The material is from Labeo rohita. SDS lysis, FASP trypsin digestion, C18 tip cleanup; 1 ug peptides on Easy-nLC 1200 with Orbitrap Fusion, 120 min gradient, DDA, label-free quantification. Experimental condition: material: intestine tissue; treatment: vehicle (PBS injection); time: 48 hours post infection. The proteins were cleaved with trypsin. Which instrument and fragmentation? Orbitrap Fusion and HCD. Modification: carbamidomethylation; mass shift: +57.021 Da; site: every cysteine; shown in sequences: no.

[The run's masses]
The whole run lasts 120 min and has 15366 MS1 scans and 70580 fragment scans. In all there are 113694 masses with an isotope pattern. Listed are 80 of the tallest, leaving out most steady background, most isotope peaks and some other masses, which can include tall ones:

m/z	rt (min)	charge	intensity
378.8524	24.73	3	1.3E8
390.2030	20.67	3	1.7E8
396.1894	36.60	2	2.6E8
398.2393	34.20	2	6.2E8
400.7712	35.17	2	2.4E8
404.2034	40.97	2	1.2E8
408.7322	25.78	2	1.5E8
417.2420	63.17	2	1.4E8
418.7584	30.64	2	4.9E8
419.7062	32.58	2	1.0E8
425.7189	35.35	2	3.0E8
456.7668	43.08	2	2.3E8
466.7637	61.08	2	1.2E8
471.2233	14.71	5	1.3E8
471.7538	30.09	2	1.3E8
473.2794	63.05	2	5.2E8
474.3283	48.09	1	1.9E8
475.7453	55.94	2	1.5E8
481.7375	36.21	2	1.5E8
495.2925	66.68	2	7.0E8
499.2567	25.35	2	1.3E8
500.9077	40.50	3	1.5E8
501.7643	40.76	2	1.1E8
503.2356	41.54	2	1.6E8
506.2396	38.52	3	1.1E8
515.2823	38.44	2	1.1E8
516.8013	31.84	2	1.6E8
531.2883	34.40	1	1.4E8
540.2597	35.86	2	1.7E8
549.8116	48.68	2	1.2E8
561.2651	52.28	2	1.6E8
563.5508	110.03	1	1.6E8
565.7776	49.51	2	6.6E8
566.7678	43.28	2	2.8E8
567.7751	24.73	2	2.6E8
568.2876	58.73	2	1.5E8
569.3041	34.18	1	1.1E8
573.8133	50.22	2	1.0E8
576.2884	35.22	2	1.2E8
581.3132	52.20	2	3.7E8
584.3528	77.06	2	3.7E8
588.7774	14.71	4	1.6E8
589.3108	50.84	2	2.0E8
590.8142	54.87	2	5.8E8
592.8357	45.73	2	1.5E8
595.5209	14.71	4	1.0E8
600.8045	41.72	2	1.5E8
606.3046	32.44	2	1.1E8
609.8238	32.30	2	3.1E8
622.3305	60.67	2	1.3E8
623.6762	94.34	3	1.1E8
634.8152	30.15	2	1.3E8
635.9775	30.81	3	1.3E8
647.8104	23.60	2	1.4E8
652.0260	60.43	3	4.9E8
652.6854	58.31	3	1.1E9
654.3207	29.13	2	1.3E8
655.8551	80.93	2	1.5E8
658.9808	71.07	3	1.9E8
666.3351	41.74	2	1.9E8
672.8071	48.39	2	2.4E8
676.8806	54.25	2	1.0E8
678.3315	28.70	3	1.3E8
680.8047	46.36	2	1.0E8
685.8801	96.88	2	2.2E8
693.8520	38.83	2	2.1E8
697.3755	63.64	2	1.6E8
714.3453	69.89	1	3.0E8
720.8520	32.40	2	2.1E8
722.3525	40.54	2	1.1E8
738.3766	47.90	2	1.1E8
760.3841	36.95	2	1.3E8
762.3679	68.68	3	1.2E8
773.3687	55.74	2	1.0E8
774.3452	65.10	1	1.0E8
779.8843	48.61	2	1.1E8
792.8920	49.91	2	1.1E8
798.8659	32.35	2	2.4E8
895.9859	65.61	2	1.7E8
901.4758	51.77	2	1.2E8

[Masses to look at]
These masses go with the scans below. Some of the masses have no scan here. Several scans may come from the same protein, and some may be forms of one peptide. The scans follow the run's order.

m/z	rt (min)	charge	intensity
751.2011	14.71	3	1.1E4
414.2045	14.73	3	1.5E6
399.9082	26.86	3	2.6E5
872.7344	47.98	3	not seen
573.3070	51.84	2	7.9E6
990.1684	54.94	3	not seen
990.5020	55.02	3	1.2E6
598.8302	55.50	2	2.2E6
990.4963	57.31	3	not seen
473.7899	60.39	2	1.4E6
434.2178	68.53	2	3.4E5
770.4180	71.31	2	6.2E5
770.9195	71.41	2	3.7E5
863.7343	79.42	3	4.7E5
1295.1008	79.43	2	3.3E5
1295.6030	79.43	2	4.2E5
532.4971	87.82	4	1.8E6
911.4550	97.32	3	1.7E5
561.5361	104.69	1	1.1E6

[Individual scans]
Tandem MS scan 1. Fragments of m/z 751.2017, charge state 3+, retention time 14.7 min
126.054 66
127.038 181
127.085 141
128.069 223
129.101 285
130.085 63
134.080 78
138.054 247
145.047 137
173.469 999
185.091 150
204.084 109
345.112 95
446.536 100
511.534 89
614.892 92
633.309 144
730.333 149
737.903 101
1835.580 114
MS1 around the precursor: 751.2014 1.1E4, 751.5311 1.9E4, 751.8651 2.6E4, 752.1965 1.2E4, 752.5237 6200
Ions assigned: no ion series assigned
Putative peptide: no peptide assigned

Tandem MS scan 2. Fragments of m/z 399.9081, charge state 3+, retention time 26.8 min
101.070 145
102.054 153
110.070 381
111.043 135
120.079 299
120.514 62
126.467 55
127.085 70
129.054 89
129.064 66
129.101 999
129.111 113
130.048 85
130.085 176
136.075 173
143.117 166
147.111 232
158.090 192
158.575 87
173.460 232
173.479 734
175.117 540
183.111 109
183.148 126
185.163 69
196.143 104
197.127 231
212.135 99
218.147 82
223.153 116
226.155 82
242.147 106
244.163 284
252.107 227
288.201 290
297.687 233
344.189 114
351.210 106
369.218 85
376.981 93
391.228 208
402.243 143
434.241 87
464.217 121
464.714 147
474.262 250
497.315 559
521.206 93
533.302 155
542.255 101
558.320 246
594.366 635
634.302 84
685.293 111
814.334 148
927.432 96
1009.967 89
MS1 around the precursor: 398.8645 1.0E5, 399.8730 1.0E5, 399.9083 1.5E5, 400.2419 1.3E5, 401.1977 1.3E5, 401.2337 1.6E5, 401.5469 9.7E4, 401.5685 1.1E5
Ions assigned: 147.11 (y(1)); 244.16 (y(2)); 497.32 (y(4)); 594.37 (y(5)); 297.69 (y(5)^2); 434.24 (b(4)); 533.30 (b(5)); 129.10 (y(1)-H2O); 130.09 (y(1)-NH3); 226.16 (y(2)-H2O); 351.21 (internal-PPR); 120.08 (immonium F); 129.11 (immonium R)
Putative peptide: KFASVAPPRPK (confidence 0.95)
From: Zyxin (ROHU_015628, A0A498NNN0)

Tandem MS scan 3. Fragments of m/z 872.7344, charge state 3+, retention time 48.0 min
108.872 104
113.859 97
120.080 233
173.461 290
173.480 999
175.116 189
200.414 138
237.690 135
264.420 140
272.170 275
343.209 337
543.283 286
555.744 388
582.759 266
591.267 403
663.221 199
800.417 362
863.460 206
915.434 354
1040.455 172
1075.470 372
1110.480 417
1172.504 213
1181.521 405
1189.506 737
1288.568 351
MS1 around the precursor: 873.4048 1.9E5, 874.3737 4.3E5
Ions assigned: 175.12 (y(1)); 272.17 (y(2)); 343.21 (y(3)); 543.28 (y(5)); 800.42 (y(8)); 915.43 (y(9)); 1075.47 (y(10)); 1189.51 (y(11)); 1288.57 (y(12)); 1110.48 (b(10)); 555.74 (b(10)^2); 1181.52 (b(11)); 591.27 (b(11)^2); 1172.50 (y(11)-NH3); 582.76 (b(11)-NH3^2); 120.08 (immonium F)
Putative peptide: RPDQQQNGGEAFVNCDGTVAEAPR (confidence 0.90)
From: Adenosylhomocysteinase 3 (ROHU_021325, A0A498MUP4)

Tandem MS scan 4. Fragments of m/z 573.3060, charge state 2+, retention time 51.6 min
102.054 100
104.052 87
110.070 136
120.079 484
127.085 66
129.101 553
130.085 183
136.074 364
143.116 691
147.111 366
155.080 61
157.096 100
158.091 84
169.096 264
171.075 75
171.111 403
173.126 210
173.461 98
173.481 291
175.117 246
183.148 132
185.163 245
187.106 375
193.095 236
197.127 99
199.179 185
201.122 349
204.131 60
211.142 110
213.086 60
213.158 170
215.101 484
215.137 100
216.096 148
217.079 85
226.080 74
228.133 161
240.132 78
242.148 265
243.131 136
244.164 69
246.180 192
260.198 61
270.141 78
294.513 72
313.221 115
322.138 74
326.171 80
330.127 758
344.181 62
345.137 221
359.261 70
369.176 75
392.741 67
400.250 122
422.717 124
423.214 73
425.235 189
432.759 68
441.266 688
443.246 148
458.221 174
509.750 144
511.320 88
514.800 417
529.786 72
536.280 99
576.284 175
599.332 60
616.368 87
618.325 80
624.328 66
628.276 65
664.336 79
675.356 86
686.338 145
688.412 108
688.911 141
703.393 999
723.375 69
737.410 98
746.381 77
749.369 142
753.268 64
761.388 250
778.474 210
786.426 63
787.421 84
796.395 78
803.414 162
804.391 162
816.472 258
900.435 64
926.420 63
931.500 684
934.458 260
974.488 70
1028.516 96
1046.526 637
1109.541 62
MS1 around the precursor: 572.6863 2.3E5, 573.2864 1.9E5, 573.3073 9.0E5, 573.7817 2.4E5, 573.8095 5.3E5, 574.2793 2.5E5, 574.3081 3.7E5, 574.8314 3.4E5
Ions assigned: 147.11 (y(1)); 246.18 (y(2)); 359.26 (y(3)); 616.37 (y(5)); 703.39 (y(6)); 816.47 (y(7)); 931.50 (y(8)); 1046.53 (y(9)); 215.10 (b(2)); 330.13 (b(3)); 129.10 (y(1)-H2O); 130.09 (y(1)-NH3); 599.33 (y(5)-NH3); 1028.52 (y(9)-H2O); 187.11 (a(2)); 345.14 (internal-SQE); 458.22 (internal-ISQE); 102.05 (immonium E)
Putative peptide: VDDISQEIVK (confidence 0.99)
From: Eukaryotic translation initiation factor 3 subunit H (EIF3H, A0ABQ8LY83)

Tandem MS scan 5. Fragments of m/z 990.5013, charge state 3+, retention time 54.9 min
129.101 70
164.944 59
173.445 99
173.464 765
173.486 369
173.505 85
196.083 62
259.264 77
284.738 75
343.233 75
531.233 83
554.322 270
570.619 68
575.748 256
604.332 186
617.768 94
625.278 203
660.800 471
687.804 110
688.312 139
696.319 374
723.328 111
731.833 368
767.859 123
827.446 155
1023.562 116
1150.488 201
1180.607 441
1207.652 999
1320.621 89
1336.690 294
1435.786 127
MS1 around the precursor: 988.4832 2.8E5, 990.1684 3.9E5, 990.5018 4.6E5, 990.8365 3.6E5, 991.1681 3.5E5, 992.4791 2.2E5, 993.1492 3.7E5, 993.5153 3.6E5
Ions assigned: 343.23 (y(3)); 554.32 (y(5)); 827.45 (y(8)); 1023.56 (y(10)); 1207.65 (y(12)); 604.33 (y(12)^2); 1336.69 (y(13)); 1435.79 (y(14)); 1150.49 (b(12)); 575.75 (b(12)^2); 625.28 (b(13)^2); 1320.62 (b(14)); 660.80 (b(14)^2); 696.32 (b(15)^2); 731.83 (b(16)^2); 129.10 (y(1)-H2O); 531.23 (b(11)-H2O^2); 687.80 (b(15)-NH3^2); 723.33 (b(16)-NH3^2)
Putative peptide: KSENNSSSSSAAVAAAAVEPSPVTTAPNPVK via the M+1 peak (confidence 0.90)
From: Adenosylhomocysteinase 3 (ROHU_021325, A0A498MUP4)

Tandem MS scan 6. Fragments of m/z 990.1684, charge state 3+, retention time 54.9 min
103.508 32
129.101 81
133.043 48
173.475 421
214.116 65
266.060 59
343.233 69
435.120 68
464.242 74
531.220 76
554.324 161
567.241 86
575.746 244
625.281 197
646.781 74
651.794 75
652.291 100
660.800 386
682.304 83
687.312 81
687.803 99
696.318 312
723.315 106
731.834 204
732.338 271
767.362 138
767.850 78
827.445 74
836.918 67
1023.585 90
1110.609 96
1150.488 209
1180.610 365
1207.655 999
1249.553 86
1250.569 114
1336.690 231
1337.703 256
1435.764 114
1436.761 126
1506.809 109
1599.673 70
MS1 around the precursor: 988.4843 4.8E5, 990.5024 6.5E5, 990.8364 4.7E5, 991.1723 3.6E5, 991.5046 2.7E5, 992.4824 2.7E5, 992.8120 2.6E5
Ions assigned: 343.23 (y(3)); 554.32 (y(5)); 827.45 (y(8)); 1023.59 (y(10)); 1110.61 (y(11)); 1207.66 (y(12)); 1336.69 (y(13)); 1435.76 (y(14)); 1506.81 (y(15)); 1150.49 (b(12)); 575.75 (b(12)^2); 1249.55 (b(13)); 625.28 (b(13)^2); 660.80 (b(14)^2); 696.32 (b(15)^2); 731.83 (b(16)^2); 767.36 (b(17)^2); 129.10 (y(1)-H2O); 531.22 (b(11)-H2O^2); 567.24 (b(12)-NH3^2); 651.79 (b(14)-H2O^2); 652.29 (b(14)-NH3^2); 687.31 (b(15)-H2O^2); 687.80 (b(15)-NH3^2); 723.32 (b(16)-NH3^2); 214.12 (internal-AAA); 732.34 (b(16)^2 13C); 1337.70 (y(13) 13C); 1436.76 (y(14) 13C)
Putative peptide: KSENNSSSSSAAVAAAAVEPSPVTTAPNPVK (confidence 0.90)
From: Adenosylhomocysteinase 3 (ROHU_021325, A0A498MUP4)

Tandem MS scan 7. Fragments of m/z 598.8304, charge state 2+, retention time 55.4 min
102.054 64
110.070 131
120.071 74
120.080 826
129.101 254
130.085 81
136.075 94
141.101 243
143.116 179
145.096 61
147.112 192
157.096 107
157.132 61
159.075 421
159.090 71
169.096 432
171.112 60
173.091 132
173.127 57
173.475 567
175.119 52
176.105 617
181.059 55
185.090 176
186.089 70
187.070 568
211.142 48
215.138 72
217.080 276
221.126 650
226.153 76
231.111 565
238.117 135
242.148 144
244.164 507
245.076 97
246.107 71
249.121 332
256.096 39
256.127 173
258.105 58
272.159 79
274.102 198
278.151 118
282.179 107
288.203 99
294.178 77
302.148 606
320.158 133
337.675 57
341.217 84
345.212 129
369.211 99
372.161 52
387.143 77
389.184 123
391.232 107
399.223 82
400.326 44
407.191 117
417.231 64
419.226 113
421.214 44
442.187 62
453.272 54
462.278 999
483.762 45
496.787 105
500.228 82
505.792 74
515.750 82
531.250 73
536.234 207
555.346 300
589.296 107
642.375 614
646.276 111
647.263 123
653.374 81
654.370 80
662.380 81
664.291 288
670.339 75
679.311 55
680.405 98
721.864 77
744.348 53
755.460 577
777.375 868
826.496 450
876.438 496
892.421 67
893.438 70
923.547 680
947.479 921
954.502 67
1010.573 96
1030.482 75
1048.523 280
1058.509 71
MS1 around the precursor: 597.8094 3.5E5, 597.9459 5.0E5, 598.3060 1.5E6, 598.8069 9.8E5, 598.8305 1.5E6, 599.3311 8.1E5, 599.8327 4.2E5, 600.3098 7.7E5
Ions assigned: 147.11 (y(1)); 244.16 (y(2)); 345.21 (y(3)); 555.35 (y(5)); 642.38 (y(6)); 755.46 (y(7)); 826.50 (y(8)); 923.55 (y(9)); 462.28 (y(9)^2); 1010.57 (y(10)); 505.79 (y(10)^2); 187.07 (b(2)); 274.10 (b(3)); 442.19 (b(5)); 129.10 (y(1)-H2O); 130.09 (y(1)-NH3); 226.15 (y(2)-H2O); 453.27 (y(9)-H2O^2); 496.79 (y(10)-H2O^2); 159.08 (a(2)); 246.11 (a(3)); 238.12 (internal-ASP-H2O); 256.13 (internal-ASP); 272.16 (internal-AIS); 282.18 (internal-PAI); 369.21 (internal-SPAI); 399.22 (internal-SPLT)
Putative peptide: DASPAISPLTPK (confidence 0.99)
From: Adenosylhomocysteinase 3 (ROHU_021325, A0A498MUP4)
Probable co-eluting peptide: FTAVIQEEMK, charge 2, m/z 598.31; its peaks: 249.12 (b(2)); 278.15 (y(2)); 320.16 (b(3)); 407.19 (y(3)); 419.23 (b(4)); 536.23 (y(4)); 664.29 (y(5)); 777.38 (y(6)); 876.44 (y(7)); 947.48 (y(8)); 1048.52 (y(9))

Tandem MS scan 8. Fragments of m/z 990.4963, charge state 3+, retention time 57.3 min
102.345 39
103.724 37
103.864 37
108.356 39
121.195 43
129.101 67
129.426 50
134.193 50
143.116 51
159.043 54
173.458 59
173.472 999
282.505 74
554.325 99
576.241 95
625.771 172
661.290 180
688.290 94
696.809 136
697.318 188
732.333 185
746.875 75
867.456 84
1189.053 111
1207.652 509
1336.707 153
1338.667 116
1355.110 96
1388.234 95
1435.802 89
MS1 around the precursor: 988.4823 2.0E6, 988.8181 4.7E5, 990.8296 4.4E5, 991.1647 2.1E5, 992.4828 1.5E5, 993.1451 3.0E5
Ions assigned: 554.33 (y(5)); 1207.65 (y(12)); 1336.71 (y(13)); 1435.80 (y(14)); 661.29 (b(6)); 576.24 (b(12)^2); 625.77 (b(13)^2); 696.81 (b(15)^2); 732.33 (b(16)^2); 129.10 (y(1)-H2O); 688.29 (b(15)-NH3^2)
Putative peptide: KSEN[+0.9840]NSSSSSAAVAAAAVEPSPVTTAPNPVK (confidence 0.40); KSENN[+0.9840]SSSSSAAVAAAAVEPSPVTTAPNPVK (confidence 0.40); another sequence or form (confidence 0.20)
From: Adenosylhomocysteinase 3 (ROHU_021325, A0A498MUP4), if the peptide is right

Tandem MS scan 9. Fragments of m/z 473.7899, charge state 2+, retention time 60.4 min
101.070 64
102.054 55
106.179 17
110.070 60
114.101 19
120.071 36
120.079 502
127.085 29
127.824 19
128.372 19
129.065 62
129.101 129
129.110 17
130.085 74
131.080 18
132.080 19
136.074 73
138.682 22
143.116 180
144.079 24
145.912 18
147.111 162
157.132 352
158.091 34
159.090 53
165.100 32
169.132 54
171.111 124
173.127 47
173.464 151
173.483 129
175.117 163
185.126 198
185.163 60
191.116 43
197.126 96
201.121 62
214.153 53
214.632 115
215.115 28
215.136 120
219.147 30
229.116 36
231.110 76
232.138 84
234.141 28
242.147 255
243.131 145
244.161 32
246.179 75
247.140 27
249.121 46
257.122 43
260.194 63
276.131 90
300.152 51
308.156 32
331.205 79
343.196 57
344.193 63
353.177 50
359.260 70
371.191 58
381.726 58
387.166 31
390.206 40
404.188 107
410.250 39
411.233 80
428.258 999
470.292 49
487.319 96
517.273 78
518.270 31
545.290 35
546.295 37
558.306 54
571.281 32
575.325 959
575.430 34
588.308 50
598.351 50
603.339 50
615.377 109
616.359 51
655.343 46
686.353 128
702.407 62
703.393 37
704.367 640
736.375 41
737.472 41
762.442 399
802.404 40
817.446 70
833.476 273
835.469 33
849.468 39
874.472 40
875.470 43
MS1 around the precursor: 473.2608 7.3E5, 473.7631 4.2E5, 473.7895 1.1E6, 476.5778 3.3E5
Ions assigned: 147.11 (y(1)); 246.18 (y(2)); 359.26 (y(3)); 487.32 (y(4)); 244.16 (y(4)^2); 615.38 (y(5)); 762.44 (y(6)); 381.73 (y(6)^2); 833.48 (y(7)); 185.13 (b(2)); 588.31 (b(5)); 129.10 (y(1)-H2O); 130.09 (y(1)-NH3); 470.29 (y(4)-NH3); 598.35 (y(5)-NH3); 571.28 (b(5)-NH3); 157.13 (a(2)); 404.19 (internal-FQQ); 517.27 (internal-FQQL); 101.07 (immonium Q); 120.08 (immonium F)
Putative peptide: LAFQQLVK (confidence 0.99)
From: NLR family CARD domain-containing protein 3 (H4Q32_026136, A0ABQ8L1Q1)

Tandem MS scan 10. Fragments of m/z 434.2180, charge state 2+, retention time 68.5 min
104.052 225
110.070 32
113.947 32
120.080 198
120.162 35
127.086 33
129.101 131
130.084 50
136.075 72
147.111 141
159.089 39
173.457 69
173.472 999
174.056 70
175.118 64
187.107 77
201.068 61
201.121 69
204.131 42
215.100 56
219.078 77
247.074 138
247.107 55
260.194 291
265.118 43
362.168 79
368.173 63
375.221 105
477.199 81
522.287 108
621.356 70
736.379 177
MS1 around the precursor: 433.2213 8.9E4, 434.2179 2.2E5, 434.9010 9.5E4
Ions assigned: 147.11 (y(1)); 260.19 (y(2)); 375.22 (y(3)); 522.29 (y(4)); 621.36 (y(5)); 736.38 (y(6)); 247.07 (b(2)); 129.10 (y(1)-H2O); 130.08 (y(1)-NH3); 219.08 (a(2)); 187.11 (internal-DV-CO); 215.10 (internal-DV); 362.17 (internal-DVF); 104.05 (immonium M); 120.08 (immonium F)
Putative peptide: MDVFDLK (confidence 0.99)
From: NLR family CARD domain-containing protein 3 (H4Q32_026136, A0ABQ8L1Q1)

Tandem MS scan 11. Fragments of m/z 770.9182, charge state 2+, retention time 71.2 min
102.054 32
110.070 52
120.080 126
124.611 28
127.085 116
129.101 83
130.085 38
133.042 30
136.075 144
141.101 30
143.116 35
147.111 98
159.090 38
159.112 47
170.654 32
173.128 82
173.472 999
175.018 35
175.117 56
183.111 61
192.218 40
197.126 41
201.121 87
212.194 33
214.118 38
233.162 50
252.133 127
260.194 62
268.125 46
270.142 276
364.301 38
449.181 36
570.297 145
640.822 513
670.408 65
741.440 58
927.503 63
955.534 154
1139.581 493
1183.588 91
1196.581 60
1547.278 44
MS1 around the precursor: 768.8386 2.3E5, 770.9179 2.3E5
Ions assigned: 147.11 (y(1)); 260.19 (y(2)); 670.41 (y(6)); 741.44 (y(7)); 927.50 (y(9)); 1139.58 (y(11)); 570.30 (y(11)^2); 201.12 (b(2)); 129.10 (y(1)-H2O); 130.09 (y(1)-NH3); 183.11 (b(2)-H2O); 270.14 (b(3)-H2O); 173.13 (a(2)); 102.05 (immonium E)
Putative peptide: LSSLPDGEAPEALLK via the M+1 peak (confidence 0.99)
From: Protein FAM98B (H4Q32_002494, A0ABQ8MNN9)

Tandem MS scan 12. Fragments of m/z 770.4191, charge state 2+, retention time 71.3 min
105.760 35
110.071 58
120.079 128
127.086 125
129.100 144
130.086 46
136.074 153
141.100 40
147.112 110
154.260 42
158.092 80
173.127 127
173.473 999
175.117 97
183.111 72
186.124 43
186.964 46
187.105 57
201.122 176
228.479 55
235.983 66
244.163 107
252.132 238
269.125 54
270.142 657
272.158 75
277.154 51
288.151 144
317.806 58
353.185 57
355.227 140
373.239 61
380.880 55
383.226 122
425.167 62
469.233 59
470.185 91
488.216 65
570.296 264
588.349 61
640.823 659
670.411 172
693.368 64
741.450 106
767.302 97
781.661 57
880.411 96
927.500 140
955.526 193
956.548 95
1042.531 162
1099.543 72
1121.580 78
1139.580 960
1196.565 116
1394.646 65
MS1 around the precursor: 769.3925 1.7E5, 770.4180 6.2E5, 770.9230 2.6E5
Ions assigned: 147.11 (y(1)); 670.41 (y(6)); 741.45 (y(7)); 927.50 (y(9)); 1042.53 (y(10)); 1139.58 (y(11)); 570.30 (y(11)^2); 201.12 (b(2)); 288.15 (b(3)); 129.10 (y(1)-H2O); 130.09 (y(1)-NH3); 1121.58 (y(11)-H2O); 183.11 (b(2)-H2O); 270.14 (b(3)-H2O); 383.23 (b(4)-H2O); 173.13 (a(2)); 470.19 (internal-PDGEA)
Putative peptide: LSSLPDGEAPEALLK (confidence 0.99)
From: Protein FAM98B (H4Q32_002494, A0ABQ8MNN9)

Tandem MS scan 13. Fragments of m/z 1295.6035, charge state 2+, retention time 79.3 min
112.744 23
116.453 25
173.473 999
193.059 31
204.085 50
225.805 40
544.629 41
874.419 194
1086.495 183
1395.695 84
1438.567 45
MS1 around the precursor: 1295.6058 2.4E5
Ions assigned: 874.42 (y(8)); 1086.50 (y(10)); 1395.70 (y(13))
Putative peptide: FSPLCVSCNEPIVPDPGSEETVR via the M+1 peak (confidence 0.60); another sequence or form (confidence 0.40)
From: Zyxin (ROHU_015628, A0A498NNN0), if the peptide is right

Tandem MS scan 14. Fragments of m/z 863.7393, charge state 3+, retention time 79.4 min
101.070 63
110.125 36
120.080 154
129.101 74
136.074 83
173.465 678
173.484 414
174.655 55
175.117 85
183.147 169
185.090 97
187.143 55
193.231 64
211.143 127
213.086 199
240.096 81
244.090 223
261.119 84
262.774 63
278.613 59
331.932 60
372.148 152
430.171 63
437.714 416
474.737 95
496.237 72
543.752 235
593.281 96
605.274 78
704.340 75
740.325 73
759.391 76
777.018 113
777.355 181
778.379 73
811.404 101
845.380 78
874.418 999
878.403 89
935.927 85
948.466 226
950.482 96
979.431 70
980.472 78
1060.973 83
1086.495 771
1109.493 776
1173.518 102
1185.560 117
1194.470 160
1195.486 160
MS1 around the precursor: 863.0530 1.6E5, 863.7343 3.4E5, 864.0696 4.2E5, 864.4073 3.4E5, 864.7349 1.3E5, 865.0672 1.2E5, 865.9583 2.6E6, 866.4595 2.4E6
Ions assigned: 175.12 (y(1)); 777.36 (y(7)); 874.42 (y(8)); 437.71 (y(8)^2); 1086.50 (y(10)); 543.75 (y(10)^2); 1185.56 (y(11)); 593.28 (y(11)^2); 605.27 (b(5)); 704.34 (b(6)); 1194.47 (b(10)); 120.08 (immonium F)
Putative peptide: FSPLCVSCNEPIVPDPGSEETVR (confidence 0.90)
From: Zyxin (ROHU_015628, A0A498NNN0)

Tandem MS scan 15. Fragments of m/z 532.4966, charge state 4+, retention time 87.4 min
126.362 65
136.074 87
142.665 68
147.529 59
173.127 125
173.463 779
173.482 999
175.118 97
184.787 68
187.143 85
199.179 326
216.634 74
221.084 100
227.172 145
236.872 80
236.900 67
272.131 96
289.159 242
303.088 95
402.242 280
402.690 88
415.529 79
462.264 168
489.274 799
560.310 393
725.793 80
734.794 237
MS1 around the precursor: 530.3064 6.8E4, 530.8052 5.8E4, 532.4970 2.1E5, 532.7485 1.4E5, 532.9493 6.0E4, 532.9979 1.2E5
Ions assigned: no ion series assigned
Putative peptide: no reliable match

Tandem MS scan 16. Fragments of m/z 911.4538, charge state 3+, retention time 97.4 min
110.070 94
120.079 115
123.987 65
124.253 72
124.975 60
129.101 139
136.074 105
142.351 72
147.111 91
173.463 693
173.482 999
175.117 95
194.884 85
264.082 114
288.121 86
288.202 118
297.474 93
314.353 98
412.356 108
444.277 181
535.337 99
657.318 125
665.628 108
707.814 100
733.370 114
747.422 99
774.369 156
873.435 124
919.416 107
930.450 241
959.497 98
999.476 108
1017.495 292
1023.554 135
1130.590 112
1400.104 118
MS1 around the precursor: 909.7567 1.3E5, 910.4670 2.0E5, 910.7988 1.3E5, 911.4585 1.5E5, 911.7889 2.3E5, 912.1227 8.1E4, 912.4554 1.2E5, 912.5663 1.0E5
Ions assigned: no ion series assigned
Putative peptide: no confident match

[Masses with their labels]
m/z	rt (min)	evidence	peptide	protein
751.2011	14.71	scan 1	no label	-
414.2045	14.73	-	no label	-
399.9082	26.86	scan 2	KFASVAPPRPK	Zyxin (A0A498NNN0)
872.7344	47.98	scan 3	RPDQQQNGGEAFVNCDGTVAEAPR	Adenosylhomocysteinase 3 (A0A498MUP4)
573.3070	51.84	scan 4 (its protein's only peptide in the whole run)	VDDISQEIVK	EIF3H (rests on one peptide)
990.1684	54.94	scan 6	KSENNSSSSSAAVAAAAVEPSPVTTAPNPVK	Adenosylhomocysteinase 3 (A0A498MUP4)
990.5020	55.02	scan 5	KSENNSSSSSAAVAAAAVEPSPVTTAPNPVK via the M+1 peak	Adenosylhomocysteinase 3 (A0A498MUP4)
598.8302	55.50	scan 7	DASPAISPLTPK	Adenosylhomocysteinase 3 (A0A498MUP4)
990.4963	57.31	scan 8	KSEN[+0.9840]NSSSSSAAVAAAAVEPSPVTTAPNPVK (only a guess)	Adenosylhomocysteinase 3 (A0A498MUP4), if the peptide is right
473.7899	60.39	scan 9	LAFQQLVK	NLR family CARD domain-containing protein 3 (A0ABQ8L1Q1)
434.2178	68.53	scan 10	MDVFDLK	NLR family CARD domain-containing protein 3 (A0ABQ8L1Q1)
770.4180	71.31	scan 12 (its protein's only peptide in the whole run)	LSSLPDGEAPEALLK	Protein FAM98B (A0ABQ8MNN9) (rests on one peptide)
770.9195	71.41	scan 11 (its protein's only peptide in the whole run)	LSSLPDGEAPEALLK via the M+1 peak	Protein FAM98B (A0ABQ8MNN9) (rests on one peptide)
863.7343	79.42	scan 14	FSPLCVSCNEPIVPDPGSEETVR	Zyxin (A0A498NNN0)
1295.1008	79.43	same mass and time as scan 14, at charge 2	FSPLCVSCNEPIVPDPGSEETVR	Zyxin (A0A498NNN0)
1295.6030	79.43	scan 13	FSPLCVSCNEPIVPDPGSEETVR via the M+1 peak (uncertain)	Zyxin (A0A498NNN0), if the peptide is right
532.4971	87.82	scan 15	no label	-
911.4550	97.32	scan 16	no label	-
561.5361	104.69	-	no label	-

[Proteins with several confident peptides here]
- Scans 2 and 14: 2 peptides of Zyxin (ROHU_015628, A0A498NNN0). These scans cover residues 44-54 and 177-199 of its 252 residues. Scan 13 may belong here too.
- Scans 3, 5, 6 and 7: 3 peptides of Adenosylhomocysteinase 3 (ROHU_021325, A0A498MUP4). These scans cover residues 22-33, 38-68 and 77-100 of its 142 residues. Scan 8 may belong here too.
- Scans 9 and 10: 2 peptides of NLR family CARD domain-containing protein 3 (H4Q32_026136, A0ABQ8L1Q1). These scans cover residues 549-556 and 771-777 of its 874 residues.